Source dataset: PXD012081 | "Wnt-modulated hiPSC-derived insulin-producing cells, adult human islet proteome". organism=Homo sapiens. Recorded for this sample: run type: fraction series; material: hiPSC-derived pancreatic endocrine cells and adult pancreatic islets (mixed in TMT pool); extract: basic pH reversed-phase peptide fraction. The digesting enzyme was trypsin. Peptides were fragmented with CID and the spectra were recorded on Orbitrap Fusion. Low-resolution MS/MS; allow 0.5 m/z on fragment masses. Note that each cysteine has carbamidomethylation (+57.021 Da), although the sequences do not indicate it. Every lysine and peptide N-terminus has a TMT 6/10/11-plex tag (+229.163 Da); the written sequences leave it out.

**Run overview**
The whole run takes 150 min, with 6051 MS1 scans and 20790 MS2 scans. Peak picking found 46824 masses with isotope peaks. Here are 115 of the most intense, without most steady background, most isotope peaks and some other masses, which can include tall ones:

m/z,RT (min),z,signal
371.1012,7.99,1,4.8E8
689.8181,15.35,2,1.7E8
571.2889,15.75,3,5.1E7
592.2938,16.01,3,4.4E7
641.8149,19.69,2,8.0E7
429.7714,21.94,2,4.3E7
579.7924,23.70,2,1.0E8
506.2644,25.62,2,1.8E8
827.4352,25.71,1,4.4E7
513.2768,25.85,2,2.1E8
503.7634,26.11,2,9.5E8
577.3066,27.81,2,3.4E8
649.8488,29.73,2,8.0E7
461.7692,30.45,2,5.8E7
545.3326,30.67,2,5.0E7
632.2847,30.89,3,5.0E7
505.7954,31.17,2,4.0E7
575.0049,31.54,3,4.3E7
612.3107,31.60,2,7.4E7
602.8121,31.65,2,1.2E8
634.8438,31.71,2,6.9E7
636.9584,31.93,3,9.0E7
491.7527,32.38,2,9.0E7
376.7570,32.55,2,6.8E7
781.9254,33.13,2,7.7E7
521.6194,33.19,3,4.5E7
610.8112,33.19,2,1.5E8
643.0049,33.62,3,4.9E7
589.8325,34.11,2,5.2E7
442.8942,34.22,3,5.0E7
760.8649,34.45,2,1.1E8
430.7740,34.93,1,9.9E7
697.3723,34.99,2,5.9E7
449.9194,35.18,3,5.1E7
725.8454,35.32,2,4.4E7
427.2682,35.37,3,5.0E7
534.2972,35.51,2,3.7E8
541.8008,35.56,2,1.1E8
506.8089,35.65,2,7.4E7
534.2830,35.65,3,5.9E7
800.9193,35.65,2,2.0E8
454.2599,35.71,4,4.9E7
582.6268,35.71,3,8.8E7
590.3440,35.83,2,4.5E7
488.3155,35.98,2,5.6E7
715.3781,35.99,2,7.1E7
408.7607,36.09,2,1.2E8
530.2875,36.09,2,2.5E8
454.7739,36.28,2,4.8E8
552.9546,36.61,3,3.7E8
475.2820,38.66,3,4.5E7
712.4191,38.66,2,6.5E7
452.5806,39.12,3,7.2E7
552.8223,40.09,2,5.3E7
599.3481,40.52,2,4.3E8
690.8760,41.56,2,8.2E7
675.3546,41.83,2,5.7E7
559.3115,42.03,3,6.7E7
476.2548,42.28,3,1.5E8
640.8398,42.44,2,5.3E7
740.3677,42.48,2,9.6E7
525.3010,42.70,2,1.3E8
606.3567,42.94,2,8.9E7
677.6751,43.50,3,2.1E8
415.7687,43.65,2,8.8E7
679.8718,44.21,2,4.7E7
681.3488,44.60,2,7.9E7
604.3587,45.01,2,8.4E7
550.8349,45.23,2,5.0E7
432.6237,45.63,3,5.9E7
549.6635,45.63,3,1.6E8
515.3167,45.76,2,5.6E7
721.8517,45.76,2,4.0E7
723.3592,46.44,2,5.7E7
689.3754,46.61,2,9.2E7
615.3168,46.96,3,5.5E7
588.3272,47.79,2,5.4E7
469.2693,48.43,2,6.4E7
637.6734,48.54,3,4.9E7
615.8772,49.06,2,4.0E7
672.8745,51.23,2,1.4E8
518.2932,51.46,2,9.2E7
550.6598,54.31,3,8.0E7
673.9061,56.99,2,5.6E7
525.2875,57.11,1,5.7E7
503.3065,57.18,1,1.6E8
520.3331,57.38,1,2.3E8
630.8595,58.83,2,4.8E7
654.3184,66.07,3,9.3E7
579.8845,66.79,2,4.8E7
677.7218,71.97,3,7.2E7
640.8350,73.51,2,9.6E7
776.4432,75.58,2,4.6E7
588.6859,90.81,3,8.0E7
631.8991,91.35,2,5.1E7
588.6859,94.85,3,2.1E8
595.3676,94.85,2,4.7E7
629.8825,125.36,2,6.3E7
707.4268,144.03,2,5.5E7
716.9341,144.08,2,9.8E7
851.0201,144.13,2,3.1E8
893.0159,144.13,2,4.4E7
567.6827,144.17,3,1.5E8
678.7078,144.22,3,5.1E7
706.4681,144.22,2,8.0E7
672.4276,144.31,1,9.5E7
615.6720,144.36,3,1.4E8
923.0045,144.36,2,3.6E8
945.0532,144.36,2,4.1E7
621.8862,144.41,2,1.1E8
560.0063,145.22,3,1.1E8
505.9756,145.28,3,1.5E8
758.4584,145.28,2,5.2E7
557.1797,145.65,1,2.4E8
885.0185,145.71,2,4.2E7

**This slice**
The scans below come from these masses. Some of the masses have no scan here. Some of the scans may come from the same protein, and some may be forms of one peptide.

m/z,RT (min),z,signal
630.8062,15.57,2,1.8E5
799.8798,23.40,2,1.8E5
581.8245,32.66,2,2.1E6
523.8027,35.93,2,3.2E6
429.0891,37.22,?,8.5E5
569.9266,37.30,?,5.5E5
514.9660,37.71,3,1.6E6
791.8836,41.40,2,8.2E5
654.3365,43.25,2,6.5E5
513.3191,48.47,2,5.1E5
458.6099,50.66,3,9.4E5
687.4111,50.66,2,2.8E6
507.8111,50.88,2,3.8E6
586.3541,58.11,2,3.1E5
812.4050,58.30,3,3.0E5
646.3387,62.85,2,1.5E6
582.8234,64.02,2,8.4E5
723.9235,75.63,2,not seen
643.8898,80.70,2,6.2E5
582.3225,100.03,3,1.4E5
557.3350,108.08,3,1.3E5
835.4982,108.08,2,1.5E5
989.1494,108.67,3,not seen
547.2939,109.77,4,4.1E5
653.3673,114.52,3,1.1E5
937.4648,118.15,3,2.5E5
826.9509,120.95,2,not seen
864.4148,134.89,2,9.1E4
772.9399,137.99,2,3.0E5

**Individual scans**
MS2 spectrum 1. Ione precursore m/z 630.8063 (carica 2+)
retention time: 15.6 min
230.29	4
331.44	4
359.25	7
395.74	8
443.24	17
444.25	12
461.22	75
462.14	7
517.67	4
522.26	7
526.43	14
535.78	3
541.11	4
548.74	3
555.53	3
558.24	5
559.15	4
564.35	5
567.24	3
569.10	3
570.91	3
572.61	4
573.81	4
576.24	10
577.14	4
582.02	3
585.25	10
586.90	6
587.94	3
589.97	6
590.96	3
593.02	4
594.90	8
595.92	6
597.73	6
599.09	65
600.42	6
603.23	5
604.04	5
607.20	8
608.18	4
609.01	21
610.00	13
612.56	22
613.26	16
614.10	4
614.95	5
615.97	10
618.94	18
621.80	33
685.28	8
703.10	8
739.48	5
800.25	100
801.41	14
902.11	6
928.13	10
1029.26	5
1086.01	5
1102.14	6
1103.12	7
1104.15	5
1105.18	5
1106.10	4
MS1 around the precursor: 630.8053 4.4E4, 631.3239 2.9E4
Matched peaks:
461.22  y4
576.24  y5 +N(deam)
359.25  b1 +E
522.26  b2 +Y
685.28  b3 +Y
800.25  b4 +N(deam)
443.24  y4-H2O
558.24  y5-H2O
621.80  p-H2O++
462.14  y4 13C
577.14  y5 13C
801.41  b4 13C
Match: EYYN(deam)QTGR (firm)

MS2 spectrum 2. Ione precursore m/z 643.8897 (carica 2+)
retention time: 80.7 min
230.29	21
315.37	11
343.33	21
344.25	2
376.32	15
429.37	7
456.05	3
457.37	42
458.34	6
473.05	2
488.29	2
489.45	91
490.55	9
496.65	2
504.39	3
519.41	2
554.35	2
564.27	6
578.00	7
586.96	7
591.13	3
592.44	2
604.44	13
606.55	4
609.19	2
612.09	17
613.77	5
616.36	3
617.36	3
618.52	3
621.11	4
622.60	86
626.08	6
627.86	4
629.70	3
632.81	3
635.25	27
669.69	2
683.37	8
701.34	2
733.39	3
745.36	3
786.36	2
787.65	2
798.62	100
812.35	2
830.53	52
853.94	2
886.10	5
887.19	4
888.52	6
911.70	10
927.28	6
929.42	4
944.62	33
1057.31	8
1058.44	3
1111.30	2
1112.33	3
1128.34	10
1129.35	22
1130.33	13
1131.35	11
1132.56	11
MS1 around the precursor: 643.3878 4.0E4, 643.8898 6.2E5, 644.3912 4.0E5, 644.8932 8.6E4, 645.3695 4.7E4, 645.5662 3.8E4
Matched peaks:
376.32  y1 +K
489.45  y2 +I
604.44  y3 +D
830.53  y5 +PE
944.62  y6 +N
343.33  b1 +L
457.37  b2 +N
554.35  b3 +P
683.37  b4 +E
798.62  b5 +D
911.70  b6 +I
315.37  a1
429.37  a2
635.25  p-H2O++
458.34  b2 13C
490.55  y2 13C
Match: LNPEDIK (firm)

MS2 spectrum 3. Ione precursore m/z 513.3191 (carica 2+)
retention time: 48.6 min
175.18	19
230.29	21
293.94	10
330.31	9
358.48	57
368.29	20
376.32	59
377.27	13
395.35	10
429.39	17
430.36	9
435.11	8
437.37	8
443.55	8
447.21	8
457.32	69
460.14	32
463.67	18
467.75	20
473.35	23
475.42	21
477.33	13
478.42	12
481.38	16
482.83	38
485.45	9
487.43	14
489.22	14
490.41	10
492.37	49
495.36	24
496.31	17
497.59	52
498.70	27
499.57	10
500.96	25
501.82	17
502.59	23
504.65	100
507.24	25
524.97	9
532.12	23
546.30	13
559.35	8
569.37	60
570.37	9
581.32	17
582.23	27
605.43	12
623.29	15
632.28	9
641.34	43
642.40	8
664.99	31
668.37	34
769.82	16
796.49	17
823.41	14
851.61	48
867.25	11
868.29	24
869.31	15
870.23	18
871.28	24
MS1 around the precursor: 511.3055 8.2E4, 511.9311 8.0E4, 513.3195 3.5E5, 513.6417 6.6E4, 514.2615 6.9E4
Matched peaks:
175.18  y1 +R
569.37  y5
668.37  y6 +V
358.48  b1 +Q
457.32  b2 +V
641.34  b4 +PS
851.61  b6 +PL
368.29  y3-NH3
330.31  a1
429.39  a2
504.65  p-H2O++
570.37  y5 13C
642.40  b4 13C
Match: QVPSPLR (good)

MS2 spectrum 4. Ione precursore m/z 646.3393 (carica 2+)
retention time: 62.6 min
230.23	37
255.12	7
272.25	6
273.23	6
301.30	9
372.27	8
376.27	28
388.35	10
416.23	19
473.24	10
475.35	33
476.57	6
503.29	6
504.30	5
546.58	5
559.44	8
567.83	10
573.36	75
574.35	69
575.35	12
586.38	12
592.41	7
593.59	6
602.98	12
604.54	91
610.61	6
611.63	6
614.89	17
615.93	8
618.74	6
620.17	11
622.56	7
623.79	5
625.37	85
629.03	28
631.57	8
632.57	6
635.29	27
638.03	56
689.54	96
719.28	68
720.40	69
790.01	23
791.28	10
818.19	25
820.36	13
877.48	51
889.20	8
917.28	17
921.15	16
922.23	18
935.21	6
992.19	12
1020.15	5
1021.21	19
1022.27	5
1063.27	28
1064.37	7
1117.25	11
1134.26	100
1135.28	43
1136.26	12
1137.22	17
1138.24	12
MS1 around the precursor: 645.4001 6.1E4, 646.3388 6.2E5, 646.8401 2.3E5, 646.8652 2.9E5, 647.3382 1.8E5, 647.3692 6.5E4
Matched peaks:
272.25  y2 +PR
573.36  y5 +AMV
301.30  b1 +A
372.27  b2 +A
503.29  b3 +M
604.54  b4 +T
719.28  b5 +D
255.12  y2-NH3
586.38  b4-H2O
273.23  a1
475.35  a3
Match: AAMTDAMVPR (firm)

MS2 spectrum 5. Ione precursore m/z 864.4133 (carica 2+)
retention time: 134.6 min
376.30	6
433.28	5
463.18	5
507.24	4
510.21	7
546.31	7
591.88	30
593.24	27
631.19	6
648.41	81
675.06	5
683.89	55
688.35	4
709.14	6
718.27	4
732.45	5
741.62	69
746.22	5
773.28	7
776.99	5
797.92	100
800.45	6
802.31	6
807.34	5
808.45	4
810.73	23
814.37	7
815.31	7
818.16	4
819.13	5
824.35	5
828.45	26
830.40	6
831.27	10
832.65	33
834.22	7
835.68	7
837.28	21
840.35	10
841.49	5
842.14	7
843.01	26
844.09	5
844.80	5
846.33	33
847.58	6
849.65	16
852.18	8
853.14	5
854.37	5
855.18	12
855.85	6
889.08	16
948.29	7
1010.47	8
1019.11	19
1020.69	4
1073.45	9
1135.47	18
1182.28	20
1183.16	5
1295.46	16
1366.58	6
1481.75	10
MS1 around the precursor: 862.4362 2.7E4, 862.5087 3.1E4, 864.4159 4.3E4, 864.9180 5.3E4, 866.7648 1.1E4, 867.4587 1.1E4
Matched peaks:
433.28  y4
546.31  y5 +I
709.14  y6 +Y
1135.47  y10
593.24  b3 +EAY
819.13  b5 +PE
948.29  b6 +E
1182.28  b8 +AY
1295.46  b9 +I
1366.58  b10 +A
1481.75  b11 +D
855.18  p-H2O++
1183.16  b8 13C
Match: EAYPEEAYIADLD (good)

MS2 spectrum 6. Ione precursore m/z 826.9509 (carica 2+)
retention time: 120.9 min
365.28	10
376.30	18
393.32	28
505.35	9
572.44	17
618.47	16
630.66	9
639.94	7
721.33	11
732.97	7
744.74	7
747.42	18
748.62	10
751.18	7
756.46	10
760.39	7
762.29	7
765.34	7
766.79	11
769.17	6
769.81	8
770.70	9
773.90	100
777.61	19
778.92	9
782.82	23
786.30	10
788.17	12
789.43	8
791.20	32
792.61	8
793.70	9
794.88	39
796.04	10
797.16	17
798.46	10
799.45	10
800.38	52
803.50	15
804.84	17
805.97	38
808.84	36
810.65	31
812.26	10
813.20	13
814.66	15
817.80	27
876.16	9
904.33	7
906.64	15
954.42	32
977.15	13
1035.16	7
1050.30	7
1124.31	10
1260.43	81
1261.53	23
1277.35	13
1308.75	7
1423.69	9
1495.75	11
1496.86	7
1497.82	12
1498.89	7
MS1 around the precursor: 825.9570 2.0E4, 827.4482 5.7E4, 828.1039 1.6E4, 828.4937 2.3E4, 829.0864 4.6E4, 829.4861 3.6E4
Matched peaks:
376.30  y1 +K
505.35  y2 +E
618.47  y3 +I
747.42  y4 +E
1260.43  y8
393.32  b1 +Y
777.61  b4 +PWT
906.64  b5 +E
760.39  b4-NH3
365.28  a1
817.80  p-H2O++
1261.53  y8 13C
Match: YPWTEEIEK (firm)

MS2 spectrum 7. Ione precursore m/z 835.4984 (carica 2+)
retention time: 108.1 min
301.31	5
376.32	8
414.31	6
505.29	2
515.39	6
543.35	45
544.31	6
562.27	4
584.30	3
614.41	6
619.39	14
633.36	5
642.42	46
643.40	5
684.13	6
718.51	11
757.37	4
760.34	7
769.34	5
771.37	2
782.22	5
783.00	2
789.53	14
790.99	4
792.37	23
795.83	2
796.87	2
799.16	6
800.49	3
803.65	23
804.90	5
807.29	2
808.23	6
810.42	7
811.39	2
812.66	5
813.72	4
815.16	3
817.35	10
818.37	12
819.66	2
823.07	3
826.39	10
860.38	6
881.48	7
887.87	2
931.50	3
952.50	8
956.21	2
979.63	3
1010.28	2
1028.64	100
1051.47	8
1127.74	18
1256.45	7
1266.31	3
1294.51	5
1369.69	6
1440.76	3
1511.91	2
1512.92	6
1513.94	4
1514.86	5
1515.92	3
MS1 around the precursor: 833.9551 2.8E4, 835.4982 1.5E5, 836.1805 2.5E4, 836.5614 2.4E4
Matched peaks:
376.32  y1 +K
505.29  y2 +E
562.27  y3 +G
619.39  y4 +G
718.51  y5 +V
789.53  y6 +A
860.38  y7 +A
931.50  y8 +A
1028.64  y9 +P
1127.74  y10 +V
1369.69  y12 +LE
301.31  b1 +A
414.31  b2 +L
543.35  b3 +E
642.42  b4 +V
810.42  b6 +PA
881.48  b7 +A
952.50  b8 +A
1051.47  b9 +V
771.37  y6-H2O
792.37  b6-H2O
515.39  a3
614.41  a4
826.39  p-H2O++
643.40  b4 13C
811.39  b6 13C
Match: ALEVPAAAVGGEK (firm)

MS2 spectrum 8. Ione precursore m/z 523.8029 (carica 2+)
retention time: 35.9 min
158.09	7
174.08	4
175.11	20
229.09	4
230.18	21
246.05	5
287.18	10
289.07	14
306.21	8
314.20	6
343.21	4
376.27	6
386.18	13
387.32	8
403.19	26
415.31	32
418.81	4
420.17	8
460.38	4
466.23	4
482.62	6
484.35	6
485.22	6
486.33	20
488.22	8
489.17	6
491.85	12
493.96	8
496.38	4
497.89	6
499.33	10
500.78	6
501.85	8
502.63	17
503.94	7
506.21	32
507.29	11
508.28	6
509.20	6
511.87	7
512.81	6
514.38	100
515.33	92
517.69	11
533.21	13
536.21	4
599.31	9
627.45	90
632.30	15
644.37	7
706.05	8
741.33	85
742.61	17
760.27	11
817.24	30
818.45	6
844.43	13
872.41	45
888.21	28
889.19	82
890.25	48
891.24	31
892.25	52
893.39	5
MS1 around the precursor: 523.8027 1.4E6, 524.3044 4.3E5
Matched peaks:
175.11  y1 +R
306.21  y2 +M
420.17  y3 +N
533.21  y4 +I
632.30  y5 +V
760.27  y6 +Q
287.18  b1 +G
415.31  b2 +Q
514.38  b3 +V
627.45  b4 +I
741.33  b5 +N
872.41  b6 +M
158.09  y1-NH3
289.07  y2-NH3
403.19  y3-NH3
496.38  b3-H2O
486.33  a3
844.43  a6
Match: GQVINMR (firm)

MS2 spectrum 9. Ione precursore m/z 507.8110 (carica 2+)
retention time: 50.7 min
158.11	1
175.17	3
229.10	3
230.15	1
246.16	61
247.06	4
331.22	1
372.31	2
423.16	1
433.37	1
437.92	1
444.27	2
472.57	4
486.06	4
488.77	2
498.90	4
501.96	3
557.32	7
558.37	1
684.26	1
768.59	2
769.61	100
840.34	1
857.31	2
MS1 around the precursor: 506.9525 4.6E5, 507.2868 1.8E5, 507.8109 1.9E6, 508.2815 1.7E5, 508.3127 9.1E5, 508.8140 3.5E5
Matched peaks: nothing assigned
Match: unassigned

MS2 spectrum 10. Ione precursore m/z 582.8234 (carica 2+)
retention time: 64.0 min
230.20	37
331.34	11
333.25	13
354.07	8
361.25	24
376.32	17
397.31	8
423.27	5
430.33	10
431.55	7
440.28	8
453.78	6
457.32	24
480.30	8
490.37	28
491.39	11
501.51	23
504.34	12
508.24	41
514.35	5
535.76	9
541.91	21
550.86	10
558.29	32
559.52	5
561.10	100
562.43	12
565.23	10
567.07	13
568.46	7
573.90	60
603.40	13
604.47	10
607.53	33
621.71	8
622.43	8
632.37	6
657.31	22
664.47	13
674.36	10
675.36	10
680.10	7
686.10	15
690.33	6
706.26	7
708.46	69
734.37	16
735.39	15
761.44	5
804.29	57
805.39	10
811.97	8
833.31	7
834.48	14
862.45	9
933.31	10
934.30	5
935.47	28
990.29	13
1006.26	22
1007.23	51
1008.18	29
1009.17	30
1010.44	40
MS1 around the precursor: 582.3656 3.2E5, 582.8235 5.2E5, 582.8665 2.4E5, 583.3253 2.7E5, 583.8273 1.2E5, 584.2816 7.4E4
Matched peaks:
457.32  y5
558.29  y6 +T
657.31  y7 +V
804.29  y8 +F
361.25  b1 +M
508.24  b2 +F
607.53  b3 +V
708.46  b4 +T
862.45  b6 +PG
440.28  y5-NH3
490.37  b2-H2O
690.33  b4-H2O
333.25  a1
480.30  a2
573.90  p-H2O++
491.39  b2-H2O 13C
Match: MFVTPGAGR (firm)

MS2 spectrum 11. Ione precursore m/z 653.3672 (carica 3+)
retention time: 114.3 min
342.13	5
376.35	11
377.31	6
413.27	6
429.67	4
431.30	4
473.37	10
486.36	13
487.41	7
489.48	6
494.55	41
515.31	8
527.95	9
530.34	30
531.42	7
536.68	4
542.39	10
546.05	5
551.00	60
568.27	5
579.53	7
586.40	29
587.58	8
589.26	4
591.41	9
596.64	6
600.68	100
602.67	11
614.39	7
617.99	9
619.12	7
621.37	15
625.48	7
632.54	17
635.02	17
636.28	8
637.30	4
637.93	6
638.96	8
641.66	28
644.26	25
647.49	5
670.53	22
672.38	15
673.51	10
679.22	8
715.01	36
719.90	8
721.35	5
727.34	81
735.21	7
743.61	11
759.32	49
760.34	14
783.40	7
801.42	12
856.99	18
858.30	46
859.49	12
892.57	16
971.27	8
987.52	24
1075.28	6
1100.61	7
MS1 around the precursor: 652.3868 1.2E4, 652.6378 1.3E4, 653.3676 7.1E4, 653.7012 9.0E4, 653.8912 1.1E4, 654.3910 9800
Matched peaks:
473.37  y4
530.34  y5 +G
672.38  y7 +AA
759.32  y8 +S
858.30  y9 +V
429.67  y9++
486.36  y10++ +I
579.53  y12++ +N(deam)A
586.40  b4
801.42  b6 +SQ
987.52  b8 +N(deam)A
494.55  b8++
1100.61  b9 +I
551.00  b9++
600.68  b10++ +V
644.26  b11++ +S
715.01  b13++ +AA
743.61  b14++ +G
856.99  b16++ +NI
892.57  b17++ +A
727.34  y15-H2O++
568.27  b4-H2O
783.40  b6-H2O
591.41  b10-H2O++
670.53  b12-H2O++
635.02  b11-H2O++ or y13-NH3++
531.42  y5 13C
587.58  b4 13C
760.34  y8 13C
859.49  y9 13C
Match: VASVSQN(deam)AIVSAAGNIAR (good)

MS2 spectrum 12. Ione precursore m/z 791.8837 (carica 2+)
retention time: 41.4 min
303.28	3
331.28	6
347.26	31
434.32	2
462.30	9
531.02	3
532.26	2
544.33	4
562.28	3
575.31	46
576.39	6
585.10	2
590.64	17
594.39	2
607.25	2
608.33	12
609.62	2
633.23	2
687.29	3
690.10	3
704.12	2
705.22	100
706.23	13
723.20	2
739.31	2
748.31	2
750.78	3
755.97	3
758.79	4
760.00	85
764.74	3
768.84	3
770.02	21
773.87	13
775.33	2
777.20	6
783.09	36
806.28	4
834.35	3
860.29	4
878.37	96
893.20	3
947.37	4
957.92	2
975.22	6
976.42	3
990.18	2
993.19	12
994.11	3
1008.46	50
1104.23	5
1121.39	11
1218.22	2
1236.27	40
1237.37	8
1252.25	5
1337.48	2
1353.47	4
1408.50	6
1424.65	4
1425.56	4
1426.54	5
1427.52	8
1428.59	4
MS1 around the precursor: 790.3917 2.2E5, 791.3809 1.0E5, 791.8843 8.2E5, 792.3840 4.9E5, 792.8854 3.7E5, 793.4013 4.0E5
Matched peaks:
347.26  y3 +TAR
575.31  y5 +LD
777.20  y7 +SD
878.37  y8 +T
993.19  y9 +N(deam)
331.28  b1 +T
705.22  b4 +MQN(deam)
806.28  b5 +T
893.20  b6 +S
1008.46  b7 +D
1236.27  b9 +LD
1337.48  b10 +T
1408.50  b11 +A
860.29  y8-H2O
975.22  y9-H2O
687.29  b4-H2O
303.28  a1
434.32  a2
562.28  a3
462.30  y4 or b2
1121.39  y10 or b8
783.09  p-H2O++
576.39  y5 13C
706.23  b4 13C
994.11  y9 13C
1237.37  b9 13C
Match: TMQN(deam)TSDLDTAR (firm)

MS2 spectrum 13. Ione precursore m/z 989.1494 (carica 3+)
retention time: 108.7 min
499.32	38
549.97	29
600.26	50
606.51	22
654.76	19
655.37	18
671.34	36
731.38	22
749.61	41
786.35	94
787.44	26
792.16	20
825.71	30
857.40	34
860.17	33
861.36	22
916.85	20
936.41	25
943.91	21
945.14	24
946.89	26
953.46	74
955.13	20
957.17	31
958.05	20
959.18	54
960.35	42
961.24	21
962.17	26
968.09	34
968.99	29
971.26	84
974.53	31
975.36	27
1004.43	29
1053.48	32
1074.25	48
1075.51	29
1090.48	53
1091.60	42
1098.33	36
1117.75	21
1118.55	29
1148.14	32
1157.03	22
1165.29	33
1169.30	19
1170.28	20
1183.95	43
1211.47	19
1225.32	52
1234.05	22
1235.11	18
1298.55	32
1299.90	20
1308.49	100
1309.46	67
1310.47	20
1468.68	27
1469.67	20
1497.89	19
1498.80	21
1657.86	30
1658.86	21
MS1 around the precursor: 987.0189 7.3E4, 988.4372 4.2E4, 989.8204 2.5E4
Matched peaks:
499.32  y4
731.38  y6 +MT
860.17  y7 +E
1074.25  y9 +DV
1211.47  y10 +H
1308.49  y11 +P
654.76  y11++
1468.68  y12 +C
1090.48  y19++
1148.14  y20++ +N(deam)
671.34  b4
786.35  b5 +N(deam)
857.40  b6 +A
1298.55  b10
749.61  b12++ +QA
946.89  b15++ +CPH
1004.43  b16++ +D
1053.48  b17++ +V
1117.75  b18++ +E
1234.05  b20++ +MT
600.26  y5 or b3
1183.95  y21++ or b19++
787.44  b5 13C
861.36  y7 13C
1309.46  y11 13C
1469.67  y12 13C
Match: LQEAN(deam)AQLAEQACPHDVEMTPVQR (firm)

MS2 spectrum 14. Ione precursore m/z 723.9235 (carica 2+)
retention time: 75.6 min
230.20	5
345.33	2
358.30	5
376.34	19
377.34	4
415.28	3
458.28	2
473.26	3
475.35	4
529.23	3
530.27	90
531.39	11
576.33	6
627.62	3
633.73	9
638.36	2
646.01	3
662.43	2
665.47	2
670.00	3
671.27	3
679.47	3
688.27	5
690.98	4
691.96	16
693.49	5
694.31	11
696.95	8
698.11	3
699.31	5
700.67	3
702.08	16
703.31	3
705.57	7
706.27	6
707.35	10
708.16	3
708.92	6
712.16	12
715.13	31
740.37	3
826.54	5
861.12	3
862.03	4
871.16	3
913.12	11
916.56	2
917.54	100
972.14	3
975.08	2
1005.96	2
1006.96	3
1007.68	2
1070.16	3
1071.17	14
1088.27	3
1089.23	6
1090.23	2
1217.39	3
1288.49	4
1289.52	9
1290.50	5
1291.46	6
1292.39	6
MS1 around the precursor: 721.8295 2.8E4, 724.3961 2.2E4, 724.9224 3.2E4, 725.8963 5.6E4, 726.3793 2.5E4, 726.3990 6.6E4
Matched peaks:
376.34  y1 +K
475.35  y2 +V
576.33  y3 +T
707.35  y4 +M
917.54  y6 +PI
415.28  b2 +QG
530.27  b3 +D
740.37  b5 +PI
458.28  y2-NH3
715.13  p-H2O++
377.34  y1 13C
531.39  b3 13C
708.16  y4 13C
Match: QGDPIMTVK (firm)

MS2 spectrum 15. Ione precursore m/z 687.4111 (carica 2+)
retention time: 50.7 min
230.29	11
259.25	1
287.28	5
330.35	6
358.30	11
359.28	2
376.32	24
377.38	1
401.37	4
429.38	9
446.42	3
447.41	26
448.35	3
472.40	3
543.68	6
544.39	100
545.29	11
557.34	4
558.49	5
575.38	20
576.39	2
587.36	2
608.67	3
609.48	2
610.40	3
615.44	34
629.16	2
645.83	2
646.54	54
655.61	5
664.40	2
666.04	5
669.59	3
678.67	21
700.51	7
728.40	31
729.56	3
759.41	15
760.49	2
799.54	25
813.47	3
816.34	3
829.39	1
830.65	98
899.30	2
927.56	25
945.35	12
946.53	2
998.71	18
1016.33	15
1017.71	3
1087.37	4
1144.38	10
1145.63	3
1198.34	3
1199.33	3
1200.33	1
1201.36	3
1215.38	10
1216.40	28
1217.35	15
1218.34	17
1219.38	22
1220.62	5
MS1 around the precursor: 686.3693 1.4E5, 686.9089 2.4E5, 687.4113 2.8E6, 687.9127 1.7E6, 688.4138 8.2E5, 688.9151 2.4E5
Matched peaks:
376.32  y1 +K
447.41  y2 +A
575.38  y3 +Q
646.54  y4 +A
830.65  y6 +AI
287.28  b1 +G
358.30  b2 +A
429.38  b3 +A
544.39  b4 +D
615.44  b5 +A
728.40  b6 +I
799.54  b7 +A
927.56  b8 +Q
557.34  y3-H2O
558.49  y3-NH3
259.25  a1
330.35  a2
401.37  a3
587.36  a5
700.51  a6
998.71  b9 or y8-H2O
678.67  p-H2O++
377.38  y1 13C
448.35  y2 13C
545.29  b4 13C
576.39  y3 13C
729.56  b6 13C
Match: GAADAIAQAK (firm)

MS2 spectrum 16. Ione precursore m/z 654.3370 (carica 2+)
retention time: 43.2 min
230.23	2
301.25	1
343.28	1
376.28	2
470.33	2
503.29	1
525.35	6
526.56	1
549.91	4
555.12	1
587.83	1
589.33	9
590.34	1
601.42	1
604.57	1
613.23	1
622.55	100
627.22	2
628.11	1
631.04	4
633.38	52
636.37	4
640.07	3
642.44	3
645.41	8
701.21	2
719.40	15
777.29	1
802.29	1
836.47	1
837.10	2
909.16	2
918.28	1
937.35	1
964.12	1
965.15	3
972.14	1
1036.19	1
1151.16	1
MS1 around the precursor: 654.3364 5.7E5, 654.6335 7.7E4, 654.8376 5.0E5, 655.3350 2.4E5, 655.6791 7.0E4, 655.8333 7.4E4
Matched peaks:
589.33  y5
719.40  b5
645.41  p-H2O++
590.34  y5 13C
Match: AAMTDAM(ox)VPR (good)

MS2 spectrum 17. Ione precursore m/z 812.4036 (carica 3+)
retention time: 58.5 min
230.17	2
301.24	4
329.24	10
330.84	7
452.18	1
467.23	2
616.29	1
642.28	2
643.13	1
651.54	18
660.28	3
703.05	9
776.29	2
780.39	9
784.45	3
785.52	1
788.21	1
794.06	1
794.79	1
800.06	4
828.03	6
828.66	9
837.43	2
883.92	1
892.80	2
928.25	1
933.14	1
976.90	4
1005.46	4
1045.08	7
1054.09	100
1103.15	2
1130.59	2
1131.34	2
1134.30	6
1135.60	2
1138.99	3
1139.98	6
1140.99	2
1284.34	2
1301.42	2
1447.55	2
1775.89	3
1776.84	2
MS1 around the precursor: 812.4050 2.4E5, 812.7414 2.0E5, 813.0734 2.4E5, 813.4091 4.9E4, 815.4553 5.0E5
Matched peaks:
660.28  y5
330.84  y5++
800.06  y15++
828.66  y16++ +G
892.80  y17++ +E
976.90  y19++ +PA
1054.09  y21++ +PG
703.05  y21+++
329.24  b1 +V
780.39  b6
837.43  b7 +G
1775.89  b17
1045.08  y21-H2O++
301.24  a1
651.54  y12++ or b5
1776.84  b17 13C
Match: VPGPAEGPAEPAAEASDEAERR (firm)

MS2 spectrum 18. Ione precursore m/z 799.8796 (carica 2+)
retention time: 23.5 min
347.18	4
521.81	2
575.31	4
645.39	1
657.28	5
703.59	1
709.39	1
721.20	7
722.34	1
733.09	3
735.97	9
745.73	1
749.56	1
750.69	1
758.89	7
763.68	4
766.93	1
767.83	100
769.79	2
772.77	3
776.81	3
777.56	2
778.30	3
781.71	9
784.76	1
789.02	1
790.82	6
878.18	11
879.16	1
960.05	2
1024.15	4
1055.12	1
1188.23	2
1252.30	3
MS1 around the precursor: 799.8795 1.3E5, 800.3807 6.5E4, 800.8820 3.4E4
Matched peaks:
347.18  y3 +TAR
575.31  y5 +LD
878.18  y8 +TSD
721.20  b4
1024.15  b7 +TSD
1252.30  b9 +LD
790.82  p-H2O++
722.34  b4 13C
879.16  y8 13C
Match: TM(ox)QN(deam)TSDLDTAR (tentative)

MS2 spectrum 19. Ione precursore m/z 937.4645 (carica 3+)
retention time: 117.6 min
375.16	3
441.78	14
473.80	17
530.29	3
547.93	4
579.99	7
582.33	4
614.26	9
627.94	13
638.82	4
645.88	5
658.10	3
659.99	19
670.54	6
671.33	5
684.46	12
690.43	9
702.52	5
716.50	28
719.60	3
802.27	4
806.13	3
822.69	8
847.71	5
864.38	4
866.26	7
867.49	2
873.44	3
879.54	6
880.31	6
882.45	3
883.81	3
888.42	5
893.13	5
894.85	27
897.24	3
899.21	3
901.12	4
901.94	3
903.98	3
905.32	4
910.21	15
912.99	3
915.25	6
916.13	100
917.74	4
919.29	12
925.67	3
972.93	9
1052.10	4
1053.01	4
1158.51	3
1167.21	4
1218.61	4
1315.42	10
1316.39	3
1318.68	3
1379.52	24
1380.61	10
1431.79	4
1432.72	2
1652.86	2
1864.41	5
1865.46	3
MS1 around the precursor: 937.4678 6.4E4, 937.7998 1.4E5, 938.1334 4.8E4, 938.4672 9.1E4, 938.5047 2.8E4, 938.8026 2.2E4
Matched peaks:
375.16  y3 +SLR
866.26  y8
1379.52  y13
690.43  y13++
1652.86  y15 +CI
473.80  b4++
530.29  b5++ +I
1158.51  b6 +V
579.99  b6++
659.99  b7++ +C
1431.79  b8 +I
822.69  b10++ +PD
880.31  b11++ +D
972.93  b13++ +AD
1218.61  b18++
716.50  b8++ or b2-H2O
1380.61  y13 13C
1432.72  b8 13C
Match: M(ox)KPDIVCIPDDADM(ox)GTADSLR (firm)

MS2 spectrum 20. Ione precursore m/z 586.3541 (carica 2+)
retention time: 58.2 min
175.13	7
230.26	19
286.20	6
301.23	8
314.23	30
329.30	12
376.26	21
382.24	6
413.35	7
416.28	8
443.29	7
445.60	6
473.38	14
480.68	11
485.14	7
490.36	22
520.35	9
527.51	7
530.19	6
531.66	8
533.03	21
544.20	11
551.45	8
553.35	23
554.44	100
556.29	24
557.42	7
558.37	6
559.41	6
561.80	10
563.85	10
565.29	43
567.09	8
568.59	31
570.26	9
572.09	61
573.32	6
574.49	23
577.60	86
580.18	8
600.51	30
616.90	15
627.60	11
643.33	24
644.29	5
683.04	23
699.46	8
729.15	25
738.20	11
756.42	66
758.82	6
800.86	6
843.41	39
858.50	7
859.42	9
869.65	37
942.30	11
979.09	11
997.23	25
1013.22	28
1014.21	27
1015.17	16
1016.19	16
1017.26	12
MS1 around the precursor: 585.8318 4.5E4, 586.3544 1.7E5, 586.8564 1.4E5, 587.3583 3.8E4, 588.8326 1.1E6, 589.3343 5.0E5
Matched peaks:
175.13  y1 +R
416.28  y3 +LQ
600.51  y5 +AL
729.15  y6 +E
843.41  y7 +N
329.30  b1 +V
443.29  b2 +N
572.09  b3 +E
643.33  b4 +A
756.42  b5 +L
869.65  b6 +L
286.20  y2-NH3
413.35  y7-H2O++
554.44  b3-H2O
301.23  a1
544.20  a3
577.60  p-H2O++
644.29  b4 13C
Match: VNEALLQR (firm)

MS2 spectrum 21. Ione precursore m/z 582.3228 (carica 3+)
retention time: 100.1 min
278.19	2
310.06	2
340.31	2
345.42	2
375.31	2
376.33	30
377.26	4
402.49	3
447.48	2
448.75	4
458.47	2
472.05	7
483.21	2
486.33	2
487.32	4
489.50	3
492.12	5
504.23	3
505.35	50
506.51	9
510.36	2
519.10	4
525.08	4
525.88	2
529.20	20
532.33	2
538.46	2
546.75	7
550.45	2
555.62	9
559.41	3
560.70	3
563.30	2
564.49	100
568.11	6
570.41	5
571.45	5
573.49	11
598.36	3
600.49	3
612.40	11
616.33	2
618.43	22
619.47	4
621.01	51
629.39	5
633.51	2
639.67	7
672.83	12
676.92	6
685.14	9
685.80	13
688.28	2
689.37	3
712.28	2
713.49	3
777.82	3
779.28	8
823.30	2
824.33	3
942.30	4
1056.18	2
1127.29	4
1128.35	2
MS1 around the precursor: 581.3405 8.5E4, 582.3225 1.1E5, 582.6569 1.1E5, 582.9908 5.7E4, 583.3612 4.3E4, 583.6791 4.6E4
Matched peaks:
376.33  y1 +K
505.35  y2 +E
618.43  y3 +L
689.37  y4 +A
529.20  b3 +EAV
616.33  b4 +S
779.28  b5 +Y
942.30  b6 +Y
564.49  b8++ +NA
621.01  b9++ +L
685.80  b10++ +E
487.32  y2-H2O
598.36  b4-H2O
377.26  y1 13C
506.51  y2 13C
619.47  y3 13C
Match: EAVSYYNALEK (firm)

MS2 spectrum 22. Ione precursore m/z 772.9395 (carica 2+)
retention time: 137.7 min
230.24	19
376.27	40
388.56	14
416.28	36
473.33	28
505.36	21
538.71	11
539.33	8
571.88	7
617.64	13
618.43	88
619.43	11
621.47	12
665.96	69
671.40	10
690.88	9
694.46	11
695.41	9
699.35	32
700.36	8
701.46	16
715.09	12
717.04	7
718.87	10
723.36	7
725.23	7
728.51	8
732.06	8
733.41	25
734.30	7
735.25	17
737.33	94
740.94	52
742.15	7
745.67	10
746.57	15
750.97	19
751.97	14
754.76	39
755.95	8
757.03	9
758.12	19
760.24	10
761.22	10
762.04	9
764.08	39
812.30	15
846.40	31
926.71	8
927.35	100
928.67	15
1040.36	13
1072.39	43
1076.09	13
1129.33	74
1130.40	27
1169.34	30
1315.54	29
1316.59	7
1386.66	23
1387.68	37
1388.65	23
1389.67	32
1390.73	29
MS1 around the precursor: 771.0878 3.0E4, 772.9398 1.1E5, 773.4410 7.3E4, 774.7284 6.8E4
Matched peaks:
376.27  y1 +K
505.36  y2 +E
618.43  y3 +I
733.41  y4 +D
846.40  y5 +L
1072.39  y7 +PE
1129.33  y8 +G
416.28  b1 +W
473.33  b2 +G
699.35  b4 +PE
812.30  b5 +L
927.35  b6 +D
1040.36  b7 +I
671.40  a4
764.08  p-H2O++
619.43  y3 13C
700.36  b4 13C
734.30  y4 13C
1130.40  y8 13C
Match: WGPELDIEK (firm)

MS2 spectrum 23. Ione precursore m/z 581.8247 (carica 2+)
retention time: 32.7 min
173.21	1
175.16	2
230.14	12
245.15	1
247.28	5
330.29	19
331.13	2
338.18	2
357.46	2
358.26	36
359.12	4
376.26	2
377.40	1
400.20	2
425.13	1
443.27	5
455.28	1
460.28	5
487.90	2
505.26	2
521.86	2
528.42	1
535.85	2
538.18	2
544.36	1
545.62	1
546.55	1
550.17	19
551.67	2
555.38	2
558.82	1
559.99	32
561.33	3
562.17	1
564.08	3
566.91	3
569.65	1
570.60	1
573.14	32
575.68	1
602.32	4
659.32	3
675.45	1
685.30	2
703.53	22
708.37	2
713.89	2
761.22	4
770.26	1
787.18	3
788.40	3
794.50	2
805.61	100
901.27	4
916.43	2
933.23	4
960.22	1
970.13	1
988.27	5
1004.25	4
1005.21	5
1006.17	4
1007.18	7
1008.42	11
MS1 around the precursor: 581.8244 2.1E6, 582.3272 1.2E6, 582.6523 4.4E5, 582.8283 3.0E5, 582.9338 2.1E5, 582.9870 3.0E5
Matched peaks:
175.16  y1 +R
460.28  y4 +PTS
561.33  y5 +T
805.61  y7 +PF
358.26  b1 +Q
602.32  b3 +PF
703.53  b4 +T
443.27  y4-NH3
788.40  y7-NH3
330.29  a1
573.14  p-H2O++
359.12  b1 13C
562.17  y5 13C
Match: QPFTPTSR (firm)

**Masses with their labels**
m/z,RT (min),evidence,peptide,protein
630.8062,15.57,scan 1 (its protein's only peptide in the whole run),EYYN(deam)QTGR,ACTR10 (rests on one peptide)
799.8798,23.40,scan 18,TM(ox)QN(deam)TSDLDTAR (only a guess),"JUP, if the peptide is right"
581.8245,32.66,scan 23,QPFTPTSR,NUP107
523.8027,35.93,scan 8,GQVINMR,TTC13
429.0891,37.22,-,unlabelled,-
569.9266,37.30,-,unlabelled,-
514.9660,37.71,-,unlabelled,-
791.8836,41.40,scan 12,TMQN(deam)TSDLDTAR,JUP
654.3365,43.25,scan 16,AAMTDAM(ox)VPR,RAI14
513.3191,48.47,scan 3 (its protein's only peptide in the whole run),QVPSPLR,INTS6 (rests on one peptide)
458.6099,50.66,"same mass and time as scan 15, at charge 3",GAADAIAQAK,DPYSL4
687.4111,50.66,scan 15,GAADAIAQAK,DPYSL4
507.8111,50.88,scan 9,unlabelled,-
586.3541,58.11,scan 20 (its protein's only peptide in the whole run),VNEALLQR,DDC (rests on one peptide)
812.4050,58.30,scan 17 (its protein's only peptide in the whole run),VPGPAEGPAEPAAEASDEAERR,TMEM132A (rests on one peptide)
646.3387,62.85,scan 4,AAMTDAMVPR,RAI14
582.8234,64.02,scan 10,MFVTPGAGR,DPYSL4
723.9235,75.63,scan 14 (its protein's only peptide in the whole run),QGDPIMTVK,TCTN2 (rests on one peptide)
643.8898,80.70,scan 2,LNPEDIK,ACLY
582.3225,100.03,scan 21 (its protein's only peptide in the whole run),EAVSYYNALEK,SPDL1 (rests on one peptide)
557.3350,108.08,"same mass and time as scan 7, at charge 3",ALEVPAAAVGGEK,LLGL1
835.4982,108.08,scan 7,ALEVPAAAVGGEK,LLGL1
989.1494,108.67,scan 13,LQEAN(deam)AQLAEQACPHDVEMTPVQR,LLGL1
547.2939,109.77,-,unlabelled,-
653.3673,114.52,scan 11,VASVSQN(deam)AIVSAAGNIAR,NUP155
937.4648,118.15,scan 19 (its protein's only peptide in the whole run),M(ox)KPDIVCIPDDADM(ox)GTADSLR,EIF2B3 (rests on one peptide)
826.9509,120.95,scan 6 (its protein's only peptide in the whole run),YPWTEEIEK,ZRANB3 (rests on one peptide)
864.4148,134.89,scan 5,EAYPEEAYIADLD,ACLY
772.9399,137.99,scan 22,WGPELDIEK,SMG1

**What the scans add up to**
- Scans 2 and 5: 2 peptides of ATP-citrate synthase (ACLY, P53396). These scans cover residues 160-166 and 245-257 of its 1101 residues.
- Scans 7 and 13: 2 peptides of Lethal(2) giant larvae protein homolog 1 (LLGL1, Q15334). These scans cover residues 685-708 and 756-768 of its 1064 residues.
- Scans 10 and 15: 2 peptides of Dihydropyrimidinase-related protein 4 (DPYSL4, O14531). These scans cover residues 259-268 and 459-467 of its 572 residues.